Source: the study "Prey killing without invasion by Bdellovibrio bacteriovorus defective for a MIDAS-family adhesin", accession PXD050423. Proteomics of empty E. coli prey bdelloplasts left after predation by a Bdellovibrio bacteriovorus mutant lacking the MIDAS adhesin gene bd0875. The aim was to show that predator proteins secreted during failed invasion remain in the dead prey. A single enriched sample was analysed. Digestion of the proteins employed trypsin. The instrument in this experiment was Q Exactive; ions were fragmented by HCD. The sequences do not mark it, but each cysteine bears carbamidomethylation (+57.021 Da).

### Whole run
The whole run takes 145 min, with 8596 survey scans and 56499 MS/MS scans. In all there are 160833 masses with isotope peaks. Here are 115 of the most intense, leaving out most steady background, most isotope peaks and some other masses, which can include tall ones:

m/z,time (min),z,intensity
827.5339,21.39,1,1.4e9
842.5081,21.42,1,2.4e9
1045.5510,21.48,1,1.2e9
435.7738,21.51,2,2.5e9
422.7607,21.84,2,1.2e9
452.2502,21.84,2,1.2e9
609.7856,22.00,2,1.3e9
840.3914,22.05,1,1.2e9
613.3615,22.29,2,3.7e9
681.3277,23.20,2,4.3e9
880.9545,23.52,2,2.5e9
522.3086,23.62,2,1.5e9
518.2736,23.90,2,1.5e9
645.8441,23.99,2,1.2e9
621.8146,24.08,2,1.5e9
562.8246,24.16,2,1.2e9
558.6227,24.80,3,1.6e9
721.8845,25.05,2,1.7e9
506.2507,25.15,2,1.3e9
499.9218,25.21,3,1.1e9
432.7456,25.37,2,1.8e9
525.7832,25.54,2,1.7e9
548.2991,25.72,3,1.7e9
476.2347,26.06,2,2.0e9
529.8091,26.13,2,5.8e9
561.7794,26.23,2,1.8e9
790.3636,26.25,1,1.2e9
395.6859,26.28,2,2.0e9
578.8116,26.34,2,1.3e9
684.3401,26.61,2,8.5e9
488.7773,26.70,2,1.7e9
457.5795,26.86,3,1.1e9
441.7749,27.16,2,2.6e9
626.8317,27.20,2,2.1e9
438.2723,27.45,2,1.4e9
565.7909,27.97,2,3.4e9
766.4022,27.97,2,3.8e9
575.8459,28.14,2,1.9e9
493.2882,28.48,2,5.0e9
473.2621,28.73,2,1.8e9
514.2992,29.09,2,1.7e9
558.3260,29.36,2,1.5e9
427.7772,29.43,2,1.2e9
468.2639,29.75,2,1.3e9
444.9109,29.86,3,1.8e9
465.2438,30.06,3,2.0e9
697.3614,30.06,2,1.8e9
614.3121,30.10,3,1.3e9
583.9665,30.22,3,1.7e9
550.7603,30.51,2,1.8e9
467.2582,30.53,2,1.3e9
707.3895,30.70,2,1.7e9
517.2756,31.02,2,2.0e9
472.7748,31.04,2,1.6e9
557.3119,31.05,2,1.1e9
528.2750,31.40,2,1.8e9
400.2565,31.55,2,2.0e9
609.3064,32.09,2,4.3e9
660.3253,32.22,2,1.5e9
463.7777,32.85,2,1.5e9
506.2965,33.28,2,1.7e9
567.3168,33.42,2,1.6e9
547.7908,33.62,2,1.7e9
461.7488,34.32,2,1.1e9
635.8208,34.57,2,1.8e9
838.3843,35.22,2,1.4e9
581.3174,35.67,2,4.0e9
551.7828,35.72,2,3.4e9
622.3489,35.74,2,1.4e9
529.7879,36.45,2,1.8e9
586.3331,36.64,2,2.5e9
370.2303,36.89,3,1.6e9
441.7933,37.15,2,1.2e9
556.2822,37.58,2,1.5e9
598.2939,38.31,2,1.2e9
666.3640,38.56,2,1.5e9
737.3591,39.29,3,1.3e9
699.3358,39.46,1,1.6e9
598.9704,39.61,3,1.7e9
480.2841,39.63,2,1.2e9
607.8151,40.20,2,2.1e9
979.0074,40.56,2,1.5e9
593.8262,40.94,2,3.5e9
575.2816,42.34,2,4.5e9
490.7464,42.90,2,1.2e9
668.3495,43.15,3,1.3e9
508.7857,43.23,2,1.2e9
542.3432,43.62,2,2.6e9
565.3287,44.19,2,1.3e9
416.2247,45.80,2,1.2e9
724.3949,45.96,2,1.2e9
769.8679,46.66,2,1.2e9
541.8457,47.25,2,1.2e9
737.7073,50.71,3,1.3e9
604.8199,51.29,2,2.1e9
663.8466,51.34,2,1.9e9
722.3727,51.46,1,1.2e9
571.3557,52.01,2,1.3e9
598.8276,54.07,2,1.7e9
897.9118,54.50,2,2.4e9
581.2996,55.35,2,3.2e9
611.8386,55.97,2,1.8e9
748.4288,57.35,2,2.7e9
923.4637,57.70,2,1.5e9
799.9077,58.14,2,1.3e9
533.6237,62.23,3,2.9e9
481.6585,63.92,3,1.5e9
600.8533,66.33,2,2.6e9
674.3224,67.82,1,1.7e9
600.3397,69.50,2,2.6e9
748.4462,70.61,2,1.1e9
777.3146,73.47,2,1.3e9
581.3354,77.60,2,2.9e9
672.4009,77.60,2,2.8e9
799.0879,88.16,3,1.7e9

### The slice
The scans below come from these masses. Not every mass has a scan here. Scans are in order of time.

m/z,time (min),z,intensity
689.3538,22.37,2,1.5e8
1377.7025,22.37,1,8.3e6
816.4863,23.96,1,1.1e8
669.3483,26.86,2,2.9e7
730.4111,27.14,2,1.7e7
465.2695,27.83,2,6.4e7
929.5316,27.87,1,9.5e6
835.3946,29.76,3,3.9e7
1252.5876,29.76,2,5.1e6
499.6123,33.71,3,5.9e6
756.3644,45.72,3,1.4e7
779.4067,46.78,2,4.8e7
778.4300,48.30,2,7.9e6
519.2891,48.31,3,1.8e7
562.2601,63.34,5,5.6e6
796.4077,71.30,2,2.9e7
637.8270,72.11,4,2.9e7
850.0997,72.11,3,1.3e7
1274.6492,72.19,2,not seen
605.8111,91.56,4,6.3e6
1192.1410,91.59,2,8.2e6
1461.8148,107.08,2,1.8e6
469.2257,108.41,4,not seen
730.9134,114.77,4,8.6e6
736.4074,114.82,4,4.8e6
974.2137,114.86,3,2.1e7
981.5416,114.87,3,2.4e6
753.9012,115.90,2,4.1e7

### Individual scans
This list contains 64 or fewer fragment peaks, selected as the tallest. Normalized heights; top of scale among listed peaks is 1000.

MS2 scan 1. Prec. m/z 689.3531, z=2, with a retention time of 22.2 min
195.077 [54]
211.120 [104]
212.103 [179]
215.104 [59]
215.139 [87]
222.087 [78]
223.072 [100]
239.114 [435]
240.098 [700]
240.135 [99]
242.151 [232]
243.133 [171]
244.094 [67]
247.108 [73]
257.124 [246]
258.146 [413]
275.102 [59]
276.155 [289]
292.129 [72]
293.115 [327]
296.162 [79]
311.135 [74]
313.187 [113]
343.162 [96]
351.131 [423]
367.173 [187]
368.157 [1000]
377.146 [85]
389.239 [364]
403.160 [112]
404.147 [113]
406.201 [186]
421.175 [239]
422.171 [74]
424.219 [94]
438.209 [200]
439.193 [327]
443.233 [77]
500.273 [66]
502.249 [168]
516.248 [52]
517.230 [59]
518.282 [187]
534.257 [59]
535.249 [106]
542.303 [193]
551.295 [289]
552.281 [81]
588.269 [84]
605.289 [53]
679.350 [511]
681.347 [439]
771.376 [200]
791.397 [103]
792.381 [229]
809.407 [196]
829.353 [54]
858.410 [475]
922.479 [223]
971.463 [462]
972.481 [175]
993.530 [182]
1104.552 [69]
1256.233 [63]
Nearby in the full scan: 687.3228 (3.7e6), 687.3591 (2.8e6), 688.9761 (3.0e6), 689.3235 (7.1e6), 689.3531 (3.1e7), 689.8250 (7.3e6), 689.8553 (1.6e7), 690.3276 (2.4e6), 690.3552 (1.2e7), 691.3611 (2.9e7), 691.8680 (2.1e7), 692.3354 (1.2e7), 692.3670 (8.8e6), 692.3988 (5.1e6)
Assignments: y2 +EK = 276.16, y3 +L = 389.24, y4 +E = 518.28, y5 +Y = 681.35, y6 +Q = 809.41, y7 +L = 922.48, y8 +A = 993.53, b2 +QQ = 257.12, y2-H2O = 258.15, y4-H2O = 500.27, y6-H2O = 791.40, y6-NH3 = 792.38, y9-NH3 = 1104.55, b2-H2O = 239.11, b2-NH3 = 240.10, b3-H2O = 367.17, b3-NH3 = 368.16, b4-H2O = 438.21, b4-NH3 = 439.19, b5-H2O = 551.30, b5-NH3 = 552.28, b6-H2O = 679.35, b8-H2O = 971.46, internal-EL-CO = 215.14, internal-LQ = 242.15, internal-EL = 243.13, internal-YE-H2O = 275.10, internal-QY = 292.13, internal-YE = 293.12, internal-QAL = 313.19, internal-QYE-H2O = 403.16, internal-YEL = 406.20, internal-QYE = 421.18, internal-LQYE = 534.26
Best hit: QQQALQYELEK
Reliability: 0.99
Competing matches: n/a

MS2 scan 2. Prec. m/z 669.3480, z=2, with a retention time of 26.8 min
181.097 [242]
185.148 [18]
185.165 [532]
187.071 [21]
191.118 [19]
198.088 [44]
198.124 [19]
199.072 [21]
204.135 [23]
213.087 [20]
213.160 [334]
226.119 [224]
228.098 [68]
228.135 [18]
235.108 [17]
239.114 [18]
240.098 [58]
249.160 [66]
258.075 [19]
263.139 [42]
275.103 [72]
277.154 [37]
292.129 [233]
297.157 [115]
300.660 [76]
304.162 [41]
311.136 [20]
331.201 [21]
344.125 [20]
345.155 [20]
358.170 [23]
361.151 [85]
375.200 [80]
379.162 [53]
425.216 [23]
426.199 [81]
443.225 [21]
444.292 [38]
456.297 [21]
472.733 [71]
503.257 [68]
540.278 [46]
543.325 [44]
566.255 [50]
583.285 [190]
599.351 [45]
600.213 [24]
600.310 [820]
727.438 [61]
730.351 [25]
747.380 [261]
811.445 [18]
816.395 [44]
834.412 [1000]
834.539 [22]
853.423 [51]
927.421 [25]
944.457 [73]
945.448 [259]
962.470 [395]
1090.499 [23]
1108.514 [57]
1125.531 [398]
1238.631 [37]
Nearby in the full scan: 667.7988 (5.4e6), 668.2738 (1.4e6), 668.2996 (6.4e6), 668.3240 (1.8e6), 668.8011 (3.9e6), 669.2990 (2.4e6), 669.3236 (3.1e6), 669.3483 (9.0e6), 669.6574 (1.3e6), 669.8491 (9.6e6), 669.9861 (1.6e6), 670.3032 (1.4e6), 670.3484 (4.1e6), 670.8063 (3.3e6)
Assignments: y2 +ER = 304.16, y3 +A = 375.20, y4 +Q = 503.26, y5 +P = 600.31, y5^2+ = 300.66, y6 +F = 747.38, y7 +S = 834.41, y8 +Q = 962.47, y9 +Y = 1125.53, y10 +L = 1238.63, b2 +VL = 213.16, y3-NH3 = 358.17, y5-NH3 = 583.29, y6-NH3 = 730.35, y7-H2O = 816.40, y8-H2O = 944.46, y8-NH3 = 945.45, y8-H2O^2+ = 472.73, y9-NH3 = 1108.51, a2 = 185.17, internal-PQ-CO = 198.12, internal-PQ = 226.12, internal-SF = 235.11, internal-LY-CO = 249.16, internal-LY = 277.15, internal-YQ = 292.13, internal-PQA = 297.16, internal-YQS-H2O = 361.15, internal-YQS = 379.16, internal-PQAE = 426.20
Best hit: VLYQSFPQAER
Reliability: 0.99
Competing matches: n/a

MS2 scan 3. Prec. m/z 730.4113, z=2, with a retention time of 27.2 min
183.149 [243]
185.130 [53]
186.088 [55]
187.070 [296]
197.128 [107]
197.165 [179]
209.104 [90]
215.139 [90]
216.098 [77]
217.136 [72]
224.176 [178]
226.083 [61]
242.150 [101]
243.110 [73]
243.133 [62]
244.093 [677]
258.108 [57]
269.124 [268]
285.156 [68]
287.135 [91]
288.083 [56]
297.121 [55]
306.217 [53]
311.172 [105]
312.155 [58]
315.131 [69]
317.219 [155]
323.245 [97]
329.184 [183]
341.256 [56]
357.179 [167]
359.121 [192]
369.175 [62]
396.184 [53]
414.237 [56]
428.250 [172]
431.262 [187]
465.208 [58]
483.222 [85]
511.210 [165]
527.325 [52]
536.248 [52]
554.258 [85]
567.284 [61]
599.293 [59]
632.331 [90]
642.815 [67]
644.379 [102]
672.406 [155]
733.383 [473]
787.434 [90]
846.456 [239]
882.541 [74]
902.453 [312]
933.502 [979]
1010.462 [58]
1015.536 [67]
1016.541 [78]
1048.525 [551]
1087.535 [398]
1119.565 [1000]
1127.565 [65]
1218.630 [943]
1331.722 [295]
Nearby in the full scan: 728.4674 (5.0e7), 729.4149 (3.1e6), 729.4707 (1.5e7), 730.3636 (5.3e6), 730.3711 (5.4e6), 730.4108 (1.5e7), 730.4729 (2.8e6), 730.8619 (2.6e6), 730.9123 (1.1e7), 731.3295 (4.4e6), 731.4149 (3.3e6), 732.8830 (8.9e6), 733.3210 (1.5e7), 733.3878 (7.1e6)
Assignments: y5 = 632.33, y6 +T = 733.38, y7 +I = 846.46, y8 +S = 933.50, y9 +D = 1048.53, y10 +A = 1119.57, y11 +V = 1218.63, y12 +L = 1331.72, b3 +KLV = 341.26, b5 +AD = 527.33, y2-NH3 = 287.14, b2-H2O = 224.18, b3-H2O = 323.25, internal-AD = 187.07, internal-IT-H2O = 197.13, internal-IT = 215.14, internal-SQ = 216.10, internal-QL = 242.15, internal-LE = 243.13, internal-SQL-H2O = 311.17, internal-SQL = 329.18
Best hit: KLVADSITSQLER
Reliability: 0.99
Competing matches: n/a

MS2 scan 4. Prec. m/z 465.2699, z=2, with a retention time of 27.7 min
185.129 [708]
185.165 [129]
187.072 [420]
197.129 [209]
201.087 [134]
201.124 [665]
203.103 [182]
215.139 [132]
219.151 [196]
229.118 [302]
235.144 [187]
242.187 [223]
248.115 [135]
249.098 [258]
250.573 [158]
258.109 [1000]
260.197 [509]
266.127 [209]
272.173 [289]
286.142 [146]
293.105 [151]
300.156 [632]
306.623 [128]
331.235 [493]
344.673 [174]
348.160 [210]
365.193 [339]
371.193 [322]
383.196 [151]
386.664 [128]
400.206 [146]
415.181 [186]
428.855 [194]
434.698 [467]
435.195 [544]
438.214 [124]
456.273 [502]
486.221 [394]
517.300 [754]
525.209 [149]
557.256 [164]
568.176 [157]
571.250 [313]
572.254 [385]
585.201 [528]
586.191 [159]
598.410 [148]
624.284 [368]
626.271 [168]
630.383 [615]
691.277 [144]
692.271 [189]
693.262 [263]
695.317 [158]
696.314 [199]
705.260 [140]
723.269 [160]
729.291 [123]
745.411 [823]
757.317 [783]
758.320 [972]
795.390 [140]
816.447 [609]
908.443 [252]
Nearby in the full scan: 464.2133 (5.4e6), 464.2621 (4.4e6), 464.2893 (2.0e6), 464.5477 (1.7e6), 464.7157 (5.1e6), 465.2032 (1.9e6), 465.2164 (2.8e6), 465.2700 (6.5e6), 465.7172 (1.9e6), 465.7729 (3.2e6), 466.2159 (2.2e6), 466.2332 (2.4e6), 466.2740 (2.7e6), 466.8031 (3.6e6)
Assignments: y2 +LK = 260.20, y3 +A = 331.24, y5 +GE = 517.30, y6 +I = 630.38, y7 +D = 745.41, y8 +A = 816.45, b2 +LA = 185.13, b3 +D = 300.16, y2-H2O = 242.19, internal-GEA = 258.11, internal-DIG = 286.14, internal-IGEA = 371.19, internal-DIGE = 415.18
Best hit: LADIGEALK
Reliability: 0.99
Competing matches: n/a

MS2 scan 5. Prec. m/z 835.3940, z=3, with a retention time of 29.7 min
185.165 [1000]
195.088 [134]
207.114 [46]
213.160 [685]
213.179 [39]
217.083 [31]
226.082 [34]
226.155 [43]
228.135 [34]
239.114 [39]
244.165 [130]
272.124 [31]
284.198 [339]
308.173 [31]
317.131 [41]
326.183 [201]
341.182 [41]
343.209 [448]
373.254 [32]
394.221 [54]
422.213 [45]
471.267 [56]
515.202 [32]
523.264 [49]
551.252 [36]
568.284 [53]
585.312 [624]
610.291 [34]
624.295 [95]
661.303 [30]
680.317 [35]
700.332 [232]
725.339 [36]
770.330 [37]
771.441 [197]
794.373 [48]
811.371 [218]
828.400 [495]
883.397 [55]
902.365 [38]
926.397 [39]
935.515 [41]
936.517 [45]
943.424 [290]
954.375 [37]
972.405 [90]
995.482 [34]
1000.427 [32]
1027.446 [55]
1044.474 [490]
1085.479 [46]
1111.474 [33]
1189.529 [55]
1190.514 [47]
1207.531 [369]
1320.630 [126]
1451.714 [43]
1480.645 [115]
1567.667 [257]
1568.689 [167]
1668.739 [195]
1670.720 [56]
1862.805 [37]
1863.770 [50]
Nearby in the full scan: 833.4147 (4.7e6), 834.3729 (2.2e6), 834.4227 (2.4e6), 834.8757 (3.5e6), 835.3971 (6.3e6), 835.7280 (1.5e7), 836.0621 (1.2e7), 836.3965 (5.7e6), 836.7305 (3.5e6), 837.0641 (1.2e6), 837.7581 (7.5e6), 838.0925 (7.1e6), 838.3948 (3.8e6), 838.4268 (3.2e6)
Assignments: y3 +PAR = 343.21, y4 +Q = 471.27, y5 +N = 585.31, y6 +D = 700.33, y7 +Q = 828.40, y8 +D = 943.42, y9 +T = 1044.47, y10 +Y = 1207.53, y11 +L = 1320.63, y12 +C = 1480.65, y13 +S = 1567.67, y14 +T = 1668.74, y16 +GH = 1862.81, b2 +LV = 213.16, b3 +A = 284.20, y3-NH3 = 326.18, y5-NH3 = 568.28, y7-NH3 = 811.37, y8-NH3 = 926.40, y9-NH3 = 1027.45, y10-H2O = 1189.53, y10-NH3 = 1190.51, a2 = 185.17, internal-GH = 195.09, internal-TD = 217.08, internal-GGI = 228.14, internal-HT = 239.11, internal-IGH = 308.17
Best hit: LVAMGGIGHTSCLYTDQDNQPAR
Reliability: 0.99
Competing matches: n/a

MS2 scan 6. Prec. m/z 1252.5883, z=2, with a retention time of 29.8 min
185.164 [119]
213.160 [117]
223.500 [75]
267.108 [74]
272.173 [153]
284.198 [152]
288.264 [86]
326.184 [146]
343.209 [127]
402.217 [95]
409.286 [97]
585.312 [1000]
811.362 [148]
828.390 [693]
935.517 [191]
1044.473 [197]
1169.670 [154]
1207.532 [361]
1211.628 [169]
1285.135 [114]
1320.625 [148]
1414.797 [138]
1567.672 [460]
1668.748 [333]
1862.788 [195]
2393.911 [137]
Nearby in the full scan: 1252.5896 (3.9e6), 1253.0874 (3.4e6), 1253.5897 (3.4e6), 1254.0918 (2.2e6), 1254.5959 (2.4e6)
The same neutral mass as scan 5, at another charge and at about the same time. The peaks in common include that scan's y5, y7, y9, y10, y11, y13, y14 and y16.
Assignments: y3 +PAR = 343.21, y5 +NQ = 585.31, y7 +QD = 828.39, y9 +TD = 1044.47, y10 +Y = 1207.53, y11 +L = 1320.63, y13 +SC = 1567.67, y14 +T = 1668.75, y16 +GH = 1862.79, b2 +LV = 213.16, b3 +A = 284.20, y3-NH3 = 326.18, y7-NH3 = 811.36, a2 = 185.16
Best hit: LVAMGGIGHTSCLYTDQDNQPAR
Reliability: 0.99
Competing matches: n/a

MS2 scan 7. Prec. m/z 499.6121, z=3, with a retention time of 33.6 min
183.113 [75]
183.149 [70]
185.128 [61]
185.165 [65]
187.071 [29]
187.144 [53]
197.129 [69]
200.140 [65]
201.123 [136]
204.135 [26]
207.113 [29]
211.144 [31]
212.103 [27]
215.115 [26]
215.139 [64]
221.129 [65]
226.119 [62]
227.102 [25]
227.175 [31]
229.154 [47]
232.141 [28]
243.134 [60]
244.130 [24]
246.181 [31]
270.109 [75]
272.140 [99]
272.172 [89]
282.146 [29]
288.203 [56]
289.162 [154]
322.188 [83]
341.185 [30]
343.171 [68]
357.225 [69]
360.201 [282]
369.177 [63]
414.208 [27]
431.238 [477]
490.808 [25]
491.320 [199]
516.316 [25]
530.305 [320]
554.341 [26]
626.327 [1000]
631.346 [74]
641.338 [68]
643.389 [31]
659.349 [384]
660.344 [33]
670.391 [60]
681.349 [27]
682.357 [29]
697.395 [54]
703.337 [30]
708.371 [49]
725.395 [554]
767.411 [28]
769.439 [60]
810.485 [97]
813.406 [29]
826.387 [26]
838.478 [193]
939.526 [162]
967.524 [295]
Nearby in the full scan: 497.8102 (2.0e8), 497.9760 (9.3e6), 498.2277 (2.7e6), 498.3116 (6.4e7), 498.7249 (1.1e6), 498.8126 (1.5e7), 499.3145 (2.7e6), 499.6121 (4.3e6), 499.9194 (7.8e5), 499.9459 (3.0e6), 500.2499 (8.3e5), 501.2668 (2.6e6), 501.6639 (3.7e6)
Assignments: y2 +GR = 232.14, y3 +G = 289.16, y4 +A = 360.20, y5 +A = 431.24, y6 +V = 530.31, y7 +E = 659.35, b2 +SL = 201.12, b3 +R = 357.23, b6 +PGD = 626.33, b7 +V = 725.40, b8 +I = 838.48, b9 +E = 967.52, y2-NH3 = 215.12, y4-NH3 = 343.17, y5-NH3 = 414.21, y7-H2O = 641.34, b2-H2O = 183.11, b7-NH3 = 708.37, a7 = 697.40, a8 = 810.49, a9 = 939.53, internal-IE-CO = 215.14, internal-IE = 243.13, internal-PGD = 270.11, internal-PGDV = 369.18
Best hit: SLRPGDVIEVAAGGR
Reliability: 0.99
Competing matches: n/a

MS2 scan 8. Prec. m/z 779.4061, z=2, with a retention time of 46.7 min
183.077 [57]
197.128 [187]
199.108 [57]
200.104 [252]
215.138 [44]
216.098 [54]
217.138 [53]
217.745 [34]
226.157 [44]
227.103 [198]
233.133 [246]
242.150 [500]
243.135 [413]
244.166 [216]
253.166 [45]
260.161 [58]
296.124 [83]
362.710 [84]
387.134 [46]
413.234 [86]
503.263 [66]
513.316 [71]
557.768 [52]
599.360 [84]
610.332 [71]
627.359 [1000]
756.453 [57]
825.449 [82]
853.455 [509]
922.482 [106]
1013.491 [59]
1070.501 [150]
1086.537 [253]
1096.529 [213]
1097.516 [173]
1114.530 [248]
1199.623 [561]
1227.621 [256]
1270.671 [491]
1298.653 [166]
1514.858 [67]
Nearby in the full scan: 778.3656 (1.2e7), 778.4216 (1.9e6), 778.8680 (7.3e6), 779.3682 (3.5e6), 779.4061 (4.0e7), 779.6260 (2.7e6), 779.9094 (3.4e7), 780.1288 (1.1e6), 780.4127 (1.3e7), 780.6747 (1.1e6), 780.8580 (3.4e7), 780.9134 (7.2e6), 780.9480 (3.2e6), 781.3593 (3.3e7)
Assignments: y2 +QL = 260.16, b5 = 513.32, b6 +N = 627.36, b7^2+ +P = 362.71, b8 +E = 853.46, b9 +C = 1013.49, b10 +T = 1114.53, b10^2+ = 557.77, b11 +L = 1227.62, b12 +A = 1298.65, y2-H2O = 242.15, y2-NH3 = 243.14, b2-NH3 = 253.17, b6-NH3 = 610.33, b10-H2O = 1096.53, b10-NH3 = 1097.52, a6 = 599.36, a10 = 1086.54, a11 = 1199.62, internal-TL-H2O = 197.13, internal-PE-CO = 199.11, internal-AQ = 200.10, internal-TL = 215.14, internal-PE = 227.10, internal-PEC = 387.13
Best hit: LRGSVNPECTLAQL
Reliability: 0.99
Competing matches: n/a

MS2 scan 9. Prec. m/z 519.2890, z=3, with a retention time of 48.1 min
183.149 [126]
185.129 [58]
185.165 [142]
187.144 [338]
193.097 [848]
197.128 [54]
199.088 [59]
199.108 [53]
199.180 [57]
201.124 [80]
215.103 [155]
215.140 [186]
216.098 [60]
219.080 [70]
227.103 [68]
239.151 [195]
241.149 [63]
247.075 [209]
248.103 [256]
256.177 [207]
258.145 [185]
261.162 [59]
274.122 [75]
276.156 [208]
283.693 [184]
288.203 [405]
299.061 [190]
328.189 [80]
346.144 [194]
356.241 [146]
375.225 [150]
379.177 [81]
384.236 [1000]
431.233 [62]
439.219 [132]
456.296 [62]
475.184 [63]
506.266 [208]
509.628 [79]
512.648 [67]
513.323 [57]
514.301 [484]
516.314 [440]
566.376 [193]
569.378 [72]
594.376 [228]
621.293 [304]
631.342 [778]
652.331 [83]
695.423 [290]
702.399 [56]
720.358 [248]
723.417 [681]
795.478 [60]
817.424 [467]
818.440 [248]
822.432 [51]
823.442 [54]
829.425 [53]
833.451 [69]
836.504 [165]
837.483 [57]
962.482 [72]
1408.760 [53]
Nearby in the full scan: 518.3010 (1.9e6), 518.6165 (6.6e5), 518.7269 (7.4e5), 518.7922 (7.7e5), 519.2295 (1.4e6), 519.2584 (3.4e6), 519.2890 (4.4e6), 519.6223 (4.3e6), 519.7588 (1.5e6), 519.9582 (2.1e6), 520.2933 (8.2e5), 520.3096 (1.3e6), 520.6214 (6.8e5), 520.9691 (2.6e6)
Assignments: y2 +EK = 276.16, y3 +V = 375.23, y4 +M = 506.27, y5 +D = 621.29, y6 +V = 720.36, y7 +L = 833.45, y8 +E = 962.48, b2 +VR = 256.18, b3 +Q = 384.24, b4^2+ +P = 241.15, b5 +L = 594.38, b6 +E = 723.42, b7 +L = 836.50, y2-H2O = 258.15, b2-NH3 = 239.15, a3 = 356.24, a5 = 566.38, a6 = 695.42, internal-LVD = 328.19, internal-VDM = 346.14, internal-DMVE = 475.18
Best hit: VRQPLELVDMVEK
Reliability: 0.99
Competing matches: n/a

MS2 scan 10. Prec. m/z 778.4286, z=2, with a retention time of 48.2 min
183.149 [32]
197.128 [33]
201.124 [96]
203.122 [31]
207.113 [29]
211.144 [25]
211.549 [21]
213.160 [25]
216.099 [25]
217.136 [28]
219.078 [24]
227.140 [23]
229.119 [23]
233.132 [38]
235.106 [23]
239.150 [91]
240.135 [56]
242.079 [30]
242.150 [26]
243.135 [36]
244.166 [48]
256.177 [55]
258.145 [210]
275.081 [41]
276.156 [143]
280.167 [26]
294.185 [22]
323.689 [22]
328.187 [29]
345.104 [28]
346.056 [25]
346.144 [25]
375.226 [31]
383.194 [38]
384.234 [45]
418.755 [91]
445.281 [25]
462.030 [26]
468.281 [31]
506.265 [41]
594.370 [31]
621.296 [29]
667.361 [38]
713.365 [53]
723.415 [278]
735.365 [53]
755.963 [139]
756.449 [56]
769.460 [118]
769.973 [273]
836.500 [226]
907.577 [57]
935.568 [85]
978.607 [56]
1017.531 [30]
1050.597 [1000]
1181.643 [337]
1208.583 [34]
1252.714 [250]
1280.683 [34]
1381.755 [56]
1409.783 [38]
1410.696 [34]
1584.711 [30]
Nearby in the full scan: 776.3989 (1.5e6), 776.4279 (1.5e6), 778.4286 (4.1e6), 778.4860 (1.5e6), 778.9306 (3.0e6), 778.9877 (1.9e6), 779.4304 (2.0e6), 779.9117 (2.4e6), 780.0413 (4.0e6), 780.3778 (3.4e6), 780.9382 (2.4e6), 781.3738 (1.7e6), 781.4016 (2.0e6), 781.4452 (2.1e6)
The same neutral mass as scan 9, at another charge and at about the same time. The peaks in common include scan 9's b3, b5, b6, b7, y2, y3, y4 and y5.
Assignments: y2 +EK = 276.16, y3 +V = 375.23, y4 +M = 506.27, y5 +D = 621.30, b2 +VR = 256.18, b3 +Q = 384.23, b5 +PL = 594.37, b6 +E = 723.42, b7 +L = 836.50, b7^2+ = 418.76, b8 +V = 935.57, b9 +D = 1050.60, b10 +M = 1181.64, y2-H2O = 258.15, b2-NH3 = 239.15, a8 = 907.58, internal-PL-CO = 183.15, internal-VE-CO = 201.12, internal-PL = 211.14, internal-LV = 213.16, internal-VE = 229.12, internal-LE = 243.14, internal-LVD = 328.19, internal-VDM = 346.14
Best hit: VRQPLELVDMVEK
Reliability: 0.99
Competing matches: n/a

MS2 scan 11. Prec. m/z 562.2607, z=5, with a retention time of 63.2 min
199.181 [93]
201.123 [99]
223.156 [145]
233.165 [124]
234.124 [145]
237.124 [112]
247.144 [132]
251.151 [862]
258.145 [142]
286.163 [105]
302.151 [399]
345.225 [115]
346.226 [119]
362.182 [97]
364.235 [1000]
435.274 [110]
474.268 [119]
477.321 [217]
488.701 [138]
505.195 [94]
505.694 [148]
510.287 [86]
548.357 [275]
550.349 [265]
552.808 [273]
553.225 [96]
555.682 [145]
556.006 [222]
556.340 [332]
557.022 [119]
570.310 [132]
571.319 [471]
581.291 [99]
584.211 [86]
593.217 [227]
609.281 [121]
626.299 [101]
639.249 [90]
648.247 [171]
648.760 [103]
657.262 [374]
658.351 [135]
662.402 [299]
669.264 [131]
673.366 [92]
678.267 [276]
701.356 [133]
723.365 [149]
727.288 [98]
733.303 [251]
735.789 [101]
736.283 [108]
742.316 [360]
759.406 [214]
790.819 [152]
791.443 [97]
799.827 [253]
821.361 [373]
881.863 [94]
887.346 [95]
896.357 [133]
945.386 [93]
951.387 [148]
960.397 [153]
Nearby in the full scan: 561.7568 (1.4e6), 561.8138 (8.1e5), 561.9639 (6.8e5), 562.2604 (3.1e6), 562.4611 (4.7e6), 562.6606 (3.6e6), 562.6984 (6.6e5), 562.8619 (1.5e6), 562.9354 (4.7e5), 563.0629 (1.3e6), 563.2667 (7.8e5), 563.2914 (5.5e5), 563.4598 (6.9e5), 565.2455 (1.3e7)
Assignments: no ion series assigned
Best hit: unidentified

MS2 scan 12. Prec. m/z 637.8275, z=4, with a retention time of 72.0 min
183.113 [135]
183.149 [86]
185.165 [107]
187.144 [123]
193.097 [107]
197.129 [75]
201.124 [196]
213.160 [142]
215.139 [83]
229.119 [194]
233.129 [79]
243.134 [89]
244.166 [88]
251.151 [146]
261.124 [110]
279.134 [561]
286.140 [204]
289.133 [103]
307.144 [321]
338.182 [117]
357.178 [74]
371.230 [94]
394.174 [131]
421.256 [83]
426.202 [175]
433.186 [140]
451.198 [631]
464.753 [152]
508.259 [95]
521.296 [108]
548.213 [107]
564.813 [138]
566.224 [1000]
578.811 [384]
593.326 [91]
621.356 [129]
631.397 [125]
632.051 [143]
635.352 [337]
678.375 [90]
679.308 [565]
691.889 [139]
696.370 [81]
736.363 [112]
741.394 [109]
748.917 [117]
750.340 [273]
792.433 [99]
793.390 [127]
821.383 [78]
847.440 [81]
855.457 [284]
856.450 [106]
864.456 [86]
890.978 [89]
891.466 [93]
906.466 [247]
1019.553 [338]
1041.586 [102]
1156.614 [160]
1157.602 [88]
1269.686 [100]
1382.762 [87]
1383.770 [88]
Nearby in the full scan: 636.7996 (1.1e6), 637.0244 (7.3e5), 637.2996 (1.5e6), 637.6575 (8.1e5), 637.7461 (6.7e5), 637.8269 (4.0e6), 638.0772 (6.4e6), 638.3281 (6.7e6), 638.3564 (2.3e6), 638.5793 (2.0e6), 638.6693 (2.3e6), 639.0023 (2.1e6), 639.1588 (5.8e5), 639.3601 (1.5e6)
Assignments: y2 +CK = 307.14, y3 +S = 394.17, y4 +G = 451.20, y5 +D = 566.22, y6 +L = 679.31, y7 +A = 750.34, y8 +A = 821.38, b2 +LD = 229.12, b3 +G = 286.14, b7 = 736.36, b8 +G = 793.39, b9 +I = 906.47, b10 +I = 1019.55, b11 +H = 1156.61, b11^2+ = 578.81, b12 +L = 1269.69, b12^2+ = 635.35, b13^2+ +I = 691.89, b14^2+ +N = 748.92, b15^2+ +S = 792.43, b17^2+ +GS = 864.46, y2-H2O = 289.13, y4-H2O = 433.19, y5-H2O = 548.21, b17-H2O^2+ = 855.46, b18-H2O^2+ = 890.98, b18-NH3^2+ = 891.47, a2 = 201.12, internal-IH = 251.15, internal-DGLA = 357.18, internal-HGII = 421.26
Best hit: LDGLAEHGIIHLINSGSAALDGSCK
Reliability: 0.99
Competing matches: n/a

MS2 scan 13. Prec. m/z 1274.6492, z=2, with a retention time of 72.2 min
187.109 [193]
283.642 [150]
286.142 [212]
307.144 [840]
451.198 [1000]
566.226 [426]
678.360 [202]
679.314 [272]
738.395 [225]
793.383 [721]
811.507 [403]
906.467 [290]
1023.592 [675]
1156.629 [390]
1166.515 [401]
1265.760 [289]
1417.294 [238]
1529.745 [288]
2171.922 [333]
Same neutral mass as scan 12, at another charge and at about the same time. The peaks in common include that scan's b3, b8, b9, b11, y2, y4, y5 and y6.
Assignments: y2 +CK = 307.14, y4 +GS = 451.20, y5 +D = 566.23, y6 +L = 679.31, y12 = 1166.52, y15 +HLI = 1529.75, b3 +LDG = 286.14, b8 = 793.38, b9 +I = 906.47, b11 +IH = 1156.63
Best hit: LDGLAEHGIIHLINSGSAALDGSCK
Reliability: 0.90
Competing matches: n/a

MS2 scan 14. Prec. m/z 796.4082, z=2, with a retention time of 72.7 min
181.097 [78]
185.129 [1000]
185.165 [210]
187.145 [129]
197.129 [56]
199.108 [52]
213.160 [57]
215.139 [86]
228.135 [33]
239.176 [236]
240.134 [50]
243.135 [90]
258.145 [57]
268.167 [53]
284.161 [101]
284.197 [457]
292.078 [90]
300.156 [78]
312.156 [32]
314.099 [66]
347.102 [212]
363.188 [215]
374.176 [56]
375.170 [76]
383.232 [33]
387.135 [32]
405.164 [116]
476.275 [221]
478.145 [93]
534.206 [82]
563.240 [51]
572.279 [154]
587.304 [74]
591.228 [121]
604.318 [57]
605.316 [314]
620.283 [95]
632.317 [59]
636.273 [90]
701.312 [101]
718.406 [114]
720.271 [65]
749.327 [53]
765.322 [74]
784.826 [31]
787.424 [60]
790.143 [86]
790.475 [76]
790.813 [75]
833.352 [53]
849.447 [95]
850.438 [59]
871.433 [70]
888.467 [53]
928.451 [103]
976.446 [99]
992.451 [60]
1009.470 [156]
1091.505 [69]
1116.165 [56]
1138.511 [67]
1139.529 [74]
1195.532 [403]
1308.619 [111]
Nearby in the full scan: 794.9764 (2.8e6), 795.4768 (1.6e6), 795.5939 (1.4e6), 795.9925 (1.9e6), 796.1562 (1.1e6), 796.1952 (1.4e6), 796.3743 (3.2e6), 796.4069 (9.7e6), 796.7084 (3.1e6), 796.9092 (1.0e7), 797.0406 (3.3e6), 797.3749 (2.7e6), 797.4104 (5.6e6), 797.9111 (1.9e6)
Assignments: y3 +SEK = 363.19, y4 +L = 476.28, y5 +E = 605.32, y6 +I = 718.41, y7 +M = 849.45, y8 +C = 1009.47, y9 +E = 1138.51, y10 +G = 1195.53, y11 +I = 1308.62, b2 +IA = 185.13, b3 +V = 284.20, y2-H2O = 258.15, y5-H2O = 587.30, y8-NH3 = 992.45, internal-VI-CO = 185.17, internal-VI = 213.16, internal-IE-CO = 215.14, internal-IE = 243.14, internal-CM = 292.08, internal-IGE = 300.16, internal-GEC = 347.10, internal-MIE = 374.18, internal-CMI = 405.16, internal-GECM = 478.15, internal-ECMI = 534.21
Best hit: IAVIGECMIELSEK
Reliability: 0.99
Competing matches: n/a

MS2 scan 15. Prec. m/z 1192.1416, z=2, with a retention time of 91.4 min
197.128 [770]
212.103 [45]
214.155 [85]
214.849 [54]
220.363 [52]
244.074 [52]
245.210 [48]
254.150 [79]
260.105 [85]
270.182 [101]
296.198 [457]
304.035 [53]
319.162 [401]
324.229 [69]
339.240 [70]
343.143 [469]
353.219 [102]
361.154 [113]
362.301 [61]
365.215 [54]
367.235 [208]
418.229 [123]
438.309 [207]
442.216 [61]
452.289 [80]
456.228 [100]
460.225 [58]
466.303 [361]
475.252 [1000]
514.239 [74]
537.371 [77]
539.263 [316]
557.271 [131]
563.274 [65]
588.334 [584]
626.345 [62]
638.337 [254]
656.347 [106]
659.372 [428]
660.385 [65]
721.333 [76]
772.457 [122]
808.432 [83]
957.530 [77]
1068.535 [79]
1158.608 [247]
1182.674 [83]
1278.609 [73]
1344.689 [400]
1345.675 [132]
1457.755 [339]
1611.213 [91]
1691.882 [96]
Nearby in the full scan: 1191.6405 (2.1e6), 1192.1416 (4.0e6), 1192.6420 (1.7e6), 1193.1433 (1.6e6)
Assignments: y3 +GDK = 319.16, y4 +V = 418.23, y5 +G = 475.25, y6 +I = 588.33, y7 +A = 659.37, y8 +L = 772.46, y11 +GGA = 957.53, y14 +GGS = 1158.61, y16 +GE = 1344.69, y17 +I = 1457.76, b3 +LGV = 270.18, b4 +P = 367.24, b5 +V = 466.30, b8-H2O = 808.43, a4 = 339.24, a5 = 438.31, internal-VP = 197.13, internal-GVP = 254.15, internal-VC = 260.11, internal-VPV = 296.20, internal-VCT-H2O = 343.14, internal-GVPV = 353.22, internal-VCT = 361.15, internal-PVVC = 456.23, internal-VVCT = 460.23, internal-PVVCTV = 656.35
Best hit: LGVPVVCTVIGEGGSGGALAIGVGDK picked at isotope +1
Reliability: 0.99
Competing matches: n/a

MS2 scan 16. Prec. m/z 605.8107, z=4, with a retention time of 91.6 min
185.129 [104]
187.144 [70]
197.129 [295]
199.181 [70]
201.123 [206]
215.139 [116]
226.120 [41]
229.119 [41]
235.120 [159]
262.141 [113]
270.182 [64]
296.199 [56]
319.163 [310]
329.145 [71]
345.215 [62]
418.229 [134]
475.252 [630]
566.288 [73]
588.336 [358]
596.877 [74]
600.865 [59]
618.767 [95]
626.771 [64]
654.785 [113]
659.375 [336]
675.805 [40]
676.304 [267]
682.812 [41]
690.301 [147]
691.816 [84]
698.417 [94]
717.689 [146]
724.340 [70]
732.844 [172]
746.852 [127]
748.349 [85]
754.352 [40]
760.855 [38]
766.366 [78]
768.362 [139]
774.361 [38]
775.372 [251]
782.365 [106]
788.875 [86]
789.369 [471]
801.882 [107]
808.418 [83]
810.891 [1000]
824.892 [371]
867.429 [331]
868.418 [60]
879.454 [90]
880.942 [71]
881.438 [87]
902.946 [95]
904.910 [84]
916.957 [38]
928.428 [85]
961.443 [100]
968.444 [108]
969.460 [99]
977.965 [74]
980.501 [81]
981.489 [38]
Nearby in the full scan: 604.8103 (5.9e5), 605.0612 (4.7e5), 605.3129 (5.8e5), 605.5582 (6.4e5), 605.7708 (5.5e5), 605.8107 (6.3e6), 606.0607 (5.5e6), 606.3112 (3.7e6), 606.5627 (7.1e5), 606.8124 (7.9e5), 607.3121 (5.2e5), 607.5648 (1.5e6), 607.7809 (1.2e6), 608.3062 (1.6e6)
Assignments: y2 +DK = 262.14, y3 +G = 319.16, y4 +V = 418.23, y5 +G = 475.25, y6 +I = 588.34, y7 +A = 659.38, y16^2+ = 691.82, y17^2+ +I = 748.35, y20^2+ +CTV = 928.43, y21^2+ +V = 977.97, b3 +LGV = 270.18, y15-NH3^2+ = 654.79, y16-H2O^2+ = 682.81, y18-NH3^2+ = 789.37, y21-NH3^2+ = 969.46, internal-VPV = 296.20, internal-GVGD = 329.15
Best hit: LGVPVVCTVIGEGGSGGALAIGVGDK plus a calcium ion in place of two protons (+37.947 Da), site not determined
Reliability: 0.40
Competing matches: n/a

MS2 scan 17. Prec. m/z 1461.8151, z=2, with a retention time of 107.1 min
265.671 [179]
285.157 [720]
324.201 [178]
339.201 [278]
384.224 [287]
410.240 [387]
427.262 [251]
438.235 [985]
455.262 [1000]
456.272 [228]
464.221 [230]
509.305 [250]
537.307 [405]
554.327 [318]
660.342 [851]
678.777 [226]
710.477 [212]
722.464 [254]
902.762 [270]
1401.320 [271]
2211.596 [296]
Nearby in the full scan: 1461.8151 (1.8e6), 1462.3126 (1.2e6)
Assignments: y4 = 464.22, y6 +PV = 660.34, b3 +GNL = 285.16, b4 +V = 384.22, b5 +A = 455.26, b6 +V = 554.33, b5-NH3 = 438.24, b6-NH3 = 537.31
Best hit: GNLVAVISN[+0.9840]GTAVLGLGNIGALAGKPVMEGK picked at isotope +1
Reliability: 0.45
Competing matches: GNLVAVISNGTAVLGLGN[+0.9840]IGALAGKPVMEGK picked at isotope +1 (0.10)

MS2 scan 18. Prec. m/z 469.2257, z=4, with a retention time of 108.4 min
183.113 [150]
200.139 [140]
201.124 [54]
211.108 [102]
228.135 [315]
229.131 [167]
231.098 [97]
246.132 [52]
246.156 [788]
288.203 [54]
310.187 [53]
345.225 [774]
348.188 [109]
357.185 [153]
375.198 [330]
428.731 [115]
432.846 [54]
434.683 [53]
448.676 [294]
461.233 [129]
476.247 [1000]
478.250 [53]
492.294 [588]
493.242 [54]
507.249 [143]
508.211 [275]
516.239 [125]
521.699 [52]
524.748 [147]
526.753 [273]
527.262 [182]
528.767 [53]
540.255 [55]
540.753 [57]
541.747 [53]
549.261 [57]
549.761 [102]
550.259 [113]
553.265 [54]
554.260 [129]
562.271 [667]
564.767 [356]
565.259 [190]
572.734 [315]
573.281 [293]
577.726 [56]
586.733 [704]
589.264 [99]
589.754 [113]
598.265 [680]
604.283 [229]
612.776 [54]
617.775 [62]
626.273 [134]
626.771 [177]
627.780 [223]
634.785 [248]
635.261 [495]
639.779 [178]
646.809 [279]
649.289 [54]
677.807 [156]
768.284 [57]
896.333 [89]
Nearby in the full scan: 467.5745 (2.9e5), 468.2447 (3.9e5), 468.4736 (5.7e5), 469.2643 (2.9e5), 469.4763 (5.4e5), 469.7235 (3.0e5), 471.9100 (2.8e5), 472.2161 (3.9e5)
Assignments: no ion series assigned
Best hit: not identified

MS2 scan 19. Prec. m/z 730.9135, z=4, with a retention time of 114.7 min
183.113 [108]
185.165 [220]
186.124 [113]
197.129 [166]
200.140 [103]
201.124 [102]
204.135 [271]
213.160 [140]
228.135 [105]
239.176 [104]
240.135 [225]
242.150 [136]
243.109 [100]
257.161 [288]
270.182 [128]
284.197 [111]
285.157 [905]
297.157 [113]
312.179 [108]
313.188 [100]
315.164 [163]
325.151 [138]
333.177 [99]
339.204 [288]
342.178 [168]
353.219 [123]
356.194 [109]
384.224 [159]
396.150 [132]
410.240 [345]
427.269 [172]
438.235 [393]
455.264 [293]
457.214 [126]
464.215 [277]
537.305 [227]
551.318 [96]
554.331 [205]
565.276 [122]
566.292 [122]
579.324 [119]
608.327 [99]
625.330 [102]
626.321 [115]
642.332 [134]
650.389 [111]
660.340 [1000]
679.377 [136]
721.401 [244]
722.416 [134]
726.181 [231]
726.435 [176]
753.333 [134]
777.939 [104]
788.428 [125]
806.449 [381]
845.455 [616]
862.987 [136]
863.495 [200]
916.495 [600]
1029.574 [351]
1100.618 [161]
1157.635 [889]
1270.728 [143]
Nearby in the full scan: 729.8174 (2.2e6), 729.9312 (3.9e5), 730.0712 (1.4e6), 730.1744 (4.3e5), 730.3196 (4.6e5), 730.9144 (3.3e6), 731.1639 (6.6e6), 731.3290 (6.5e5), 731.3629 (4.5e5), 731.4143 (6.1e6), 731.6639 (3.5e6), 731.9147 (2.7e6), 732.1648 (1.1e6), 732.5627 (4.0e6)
Assignments: y2 +GK = 204.14, y3 +E = 333.18, y4 +M = 464.22, y6 +PV = 660.34, y7 +K = 788.43, y8 +G = 845.46, y9 +A = 916.50, y10 +L = 1029.57, y11 +A = 1100.62, y12 +G = 1157.64, y12^2+ = 579.32, y13 +I = 1270.73, y15^2+ +GN = 721.40, y16^2+ +L = 777.94, y17^2+ +G = 806.45, y18^2+ +L = 862.99, b3 +GNL = 285.16, b4 +V = 384.22, b5 +A = 455.26, b6 +V = 554.33, y2-H2O = 186.12, y3-H2O = 315.16, y6-H2O = 642.33, b5-NH3 = 438.24, b6-NH3 = 537.31, b7-NH3 = 650.39, a3 = 257.16, a5 = 427.27, internal-IS-H2O = 183.11, internal-LV-CO = 185.17, internal-PV = 197.13, internal-NL-CO = 200.14, internal-IS = 201.12, internal-LV = 213.16, internal-NL = 228.14, internal-IGA = 242.15, internal-VAV = 270.18, internal-LVA = 284.20, internal-GALA = 313.19, internal-GLGN = 342.18, internal-NIGA = 356.19, internal-PVME = 457.21, y18^2+ isotope = 863.50
Best hit: GNLVAVISNGTAVLGLGNIGALAGKPVMEGK
Reliability: 0.99
Competing matches: n/a

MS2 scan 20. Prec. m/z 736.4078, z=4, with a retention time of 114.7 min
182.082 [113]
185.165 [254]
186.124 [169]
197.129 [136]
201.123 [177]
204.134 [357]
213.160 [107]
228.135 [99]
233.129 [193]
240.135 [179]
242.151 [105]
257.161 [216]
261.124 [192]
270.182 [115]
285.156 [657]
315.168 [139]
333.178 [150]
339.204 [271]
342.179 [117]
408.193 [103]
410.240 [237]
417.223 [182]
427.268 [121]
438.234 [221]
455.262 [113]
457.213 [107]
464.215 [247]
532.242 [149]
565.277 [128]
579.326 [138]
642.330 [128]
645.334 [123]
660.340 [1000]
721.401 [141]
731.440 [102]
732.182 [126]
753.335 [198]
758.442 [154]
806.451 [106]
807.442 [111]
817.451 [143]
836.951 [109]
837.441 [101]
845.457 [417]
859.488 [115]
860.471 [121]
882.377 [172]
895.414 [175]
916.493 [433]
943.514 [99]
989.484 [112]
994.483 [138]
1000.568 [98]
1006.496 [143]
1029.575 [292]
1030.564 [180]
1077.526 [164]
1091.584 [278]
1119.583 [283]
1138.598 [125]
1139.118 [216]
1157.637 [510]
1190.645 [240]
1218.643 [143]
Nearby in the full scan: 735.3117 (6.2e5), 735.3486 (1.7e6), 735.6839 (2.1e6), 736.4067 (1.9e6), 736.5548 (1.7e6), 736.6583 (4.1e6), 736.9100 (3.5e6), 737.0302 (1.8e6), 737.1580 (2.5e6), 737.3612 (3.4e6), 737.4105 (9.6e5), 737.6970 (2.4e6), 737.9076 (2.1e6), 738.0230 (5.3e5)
Assignments: no ion series assigned
Best hit: not identified

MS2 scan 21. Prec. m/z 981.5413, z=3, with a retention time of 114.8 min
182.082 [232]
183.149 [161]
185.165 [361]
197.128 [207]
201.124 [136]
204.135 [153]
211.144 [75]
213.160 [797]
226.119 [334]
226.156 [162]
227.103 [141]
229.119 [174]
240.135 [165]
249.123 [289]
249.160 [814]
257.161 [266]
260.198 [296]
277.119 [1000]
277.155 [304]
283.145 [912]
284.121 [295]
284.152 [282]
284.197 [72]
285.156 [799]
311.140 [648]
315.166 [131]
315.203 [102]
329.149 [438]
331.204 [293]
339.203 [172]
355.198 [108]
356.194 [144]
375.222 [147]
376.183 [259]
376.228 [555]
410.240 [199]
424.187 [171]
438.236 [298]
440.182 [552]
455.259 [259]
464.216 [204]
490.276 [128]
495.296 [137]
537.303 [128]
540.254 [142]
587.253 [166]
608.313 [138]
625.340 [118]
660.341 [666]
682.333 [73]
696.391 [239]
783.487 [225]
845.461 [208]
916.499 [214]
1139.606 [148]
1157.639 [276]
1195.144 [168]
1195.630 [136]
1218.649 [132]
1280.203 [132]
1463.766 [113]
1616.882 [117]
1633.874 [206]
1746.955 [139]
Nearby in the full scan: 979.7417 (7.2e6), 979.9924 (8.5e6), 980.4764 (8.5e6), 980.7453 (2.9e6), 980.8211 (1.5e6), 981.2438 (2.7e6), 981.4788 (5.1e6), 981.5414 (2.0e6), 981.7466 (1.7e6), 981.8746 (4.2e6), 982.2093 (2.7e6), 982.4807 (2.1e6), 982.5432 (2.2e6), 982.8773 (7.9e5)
Assignments: no ion series assigned
Best hit: unknown

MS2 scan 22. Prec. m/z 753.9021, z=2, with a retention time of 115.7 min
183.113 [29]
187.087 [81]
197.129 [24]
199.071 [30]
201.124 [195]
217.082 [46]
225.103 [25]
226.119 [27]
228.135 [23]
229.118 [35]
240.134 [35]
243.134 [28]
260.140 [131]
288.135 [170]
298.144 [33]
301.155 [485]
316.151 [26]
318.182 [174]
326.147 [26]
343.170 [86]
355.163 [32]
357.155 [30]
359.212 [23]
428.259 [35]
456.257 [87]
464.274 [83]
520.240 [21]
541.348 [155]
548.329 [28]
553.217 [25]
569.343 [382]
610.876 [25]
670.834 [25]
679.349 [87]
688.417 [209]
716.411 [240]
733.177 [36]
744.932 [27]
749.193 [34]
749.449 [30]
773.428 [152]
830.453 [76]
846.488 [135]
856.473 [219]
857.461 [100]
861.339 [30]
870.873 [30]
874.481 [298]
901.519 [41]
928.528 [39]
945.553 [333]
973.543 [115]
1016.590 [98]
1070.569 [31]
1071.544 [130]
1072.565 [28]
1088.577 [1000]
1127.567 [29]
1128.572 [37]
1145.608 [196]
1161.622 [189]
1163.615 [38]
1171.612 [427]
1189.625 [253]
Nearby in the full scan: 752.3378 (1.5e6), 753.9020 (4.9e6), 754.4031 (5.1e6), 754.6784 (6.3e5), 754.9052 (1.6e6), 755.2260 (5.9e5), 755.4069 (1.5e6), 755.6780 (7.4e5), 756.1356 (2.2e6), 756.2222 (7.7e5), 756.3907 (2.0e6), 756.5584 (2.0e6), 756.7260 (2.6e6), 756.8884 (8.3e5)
Assignments: y2 +WL = 318.18, b3 +RGE = 343.17, b4 +L = 456.26, b5 +L = 569.34, b6 +F = 716.41, b7 +G = 773.43, b8 +T = 874.48, b9 +V = 973.54, b10 +D = 1088.58, b11 +T = 1189.63, b3-NH3 = 326.15, b8-H2O = 856.47, b8-NH3 = 857.46, b10-H2O = 1070.57, b10-NH3 = 1071.54, b11-H2O = 1171.61, b12-H2O^2+ = 679.35, a5 = 541.35, a6 = 688.42, a8 = 846.49, a9 = 945.55, a11 = 1161.62, internal-TV-H2O = 183.11, internal-DT-H2O = 199.07, internal-TV = 201.12, internal-DT = 217.08, internal-EL = 243.13, internal-TW-CO = 260.14, internal-TW = 288.14, internal-TVD = 316.15
Best hit: RGELLFGTVDTWL
Reliability: 0.99
Competing matches: n/a

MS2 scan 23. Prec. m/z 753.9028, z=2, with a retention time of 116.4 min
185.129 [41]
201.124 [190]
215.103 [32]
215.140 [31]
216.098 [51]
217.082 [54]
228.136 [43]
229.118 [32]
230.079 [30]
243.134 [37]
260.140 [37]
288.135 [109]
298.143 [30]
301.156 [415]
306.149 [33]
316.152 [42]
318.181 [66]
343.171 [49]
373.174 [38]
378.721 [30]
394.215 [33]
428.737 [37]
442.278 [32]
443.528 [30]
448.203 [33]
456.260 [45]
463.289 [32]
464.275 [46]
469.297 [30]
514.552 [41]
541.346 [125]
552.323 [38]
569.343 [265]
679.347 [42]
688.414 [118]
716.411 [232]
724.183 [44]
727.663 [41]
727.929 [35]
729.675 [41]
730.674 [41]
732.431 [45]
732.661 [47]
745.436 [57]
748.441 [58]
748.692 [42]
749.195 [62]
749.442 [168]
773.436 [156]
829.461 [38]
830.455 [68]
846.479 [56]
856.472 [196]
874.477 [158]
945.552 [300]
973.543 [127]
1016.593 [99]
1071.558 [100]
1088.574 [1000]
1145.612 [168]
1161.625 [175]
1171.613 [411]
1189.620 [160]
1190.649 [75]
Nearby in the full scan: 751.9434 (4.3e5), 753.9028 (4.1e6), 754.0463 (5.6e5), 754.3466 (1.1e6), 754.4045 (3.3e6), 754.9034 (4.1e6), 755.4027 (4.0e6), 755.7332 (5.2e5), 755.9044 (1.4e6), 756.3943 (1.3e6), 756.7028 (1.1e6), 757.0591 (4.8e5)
The same precursor as scan 22. Shared peaks include scan 22's b5, b6, b7, b8, b9, b10, b11 and y2.
Assignments: y2 +WL = 318.18, b3 +RGE = 343.17, b4 +L = 456.26, b5 +L = 569.34, b6 +F = 716.41, b7 +G = 773.44, b8 +T = 874.48, b9 +V = 973.54, b10 +D = 1088.57, b11 +T = 1189.62, b5-NH3 = 552.32, b8-H2O = 856.47, b8-H2O^2+ = 428.74, b10-NH3 = 1071.56, b11-H2O = 1171.61, b12-H2O^2+ = 679.35, a5 = 541.35, a6 = 688.41, a7 = 745.44, a8 = 846.48, a9 = 945.55, a11 = 1161.63, internal-TV = 201.12, internal-VD = 215.10, internal-EL-CO = 215.14, internal-DT = 217.08, internal-EL = 243.13, internal-TW-CO = 260.14, internal-TW = 288.14, internal-TVD = 316.15, internal-GTVD = 373.17
Best hit: RGELLFGTVDTWL
Reliability: 0.99
Competing matches: n/a

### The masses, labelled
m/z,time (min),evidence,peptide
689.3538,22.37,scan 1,QQQALQYELEK
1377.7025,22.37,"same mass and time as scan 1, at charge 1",QQQALQYELEK
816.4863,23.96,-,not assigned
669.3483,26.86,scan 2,VLYQSFPQAER
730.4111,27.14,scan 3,KLVADSITSQLER
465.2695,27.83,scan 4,LADIGEALK
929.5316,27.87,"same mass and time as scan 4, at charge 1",LADIGEALK
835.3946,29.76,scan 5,LVAMGGIGHTSCLYTDQDNQPAR
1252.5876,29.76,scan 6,LVAMGGIGHTSCLYTDQDNQPAR
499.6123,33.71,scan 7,SLRPGDVIEVAAGGR
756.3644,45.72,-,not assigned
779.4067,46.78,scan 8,LRGSVNPECTLAQL
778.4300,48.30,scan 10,VRQPLELVDMVEK
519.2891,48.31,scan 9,VRQPLELVDMVEK
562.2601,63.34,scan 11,not assigned
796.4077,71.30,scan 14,IAVIGECMIELSEK
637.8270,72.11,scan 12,LDGLAEHGIIHLINSGSAALDGSCK
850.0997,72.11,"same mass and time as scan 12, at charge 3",LDGLAEHGIIHLINSGSAALDGSCK
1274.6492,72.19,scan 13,LDGLAEHGIIHLINSGSAALDGSCK
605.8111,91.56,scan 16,"LGVPVVCTVIGEGGSGGALAIGVGDK, carrying a calcium ion in place of two protons (+37.947 Da) at an undetermined site (only a guess)"
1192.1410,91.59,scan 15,LGVPVVCTVIGEGGSGGALAIGVGDK picked at isotope +1
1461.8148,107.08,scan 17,GNLVAVISN[+0.9840]GTAVLGLGNIGALAGKPVMEGK picked at isotope +1 (only a guess)
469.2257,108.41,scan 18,not assigned
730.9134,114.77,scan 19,GNLVAVISNGTAVLGLGNIGALAGKPVMEGK
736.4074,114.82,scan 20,not assigned
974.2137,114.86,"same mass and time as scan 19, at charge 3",GNLVAVISNGTAVLGLGNIGALAGKPVMEGK
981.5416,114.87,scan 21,not assigned
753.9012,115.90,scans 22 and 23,RGELLFGTVDTWL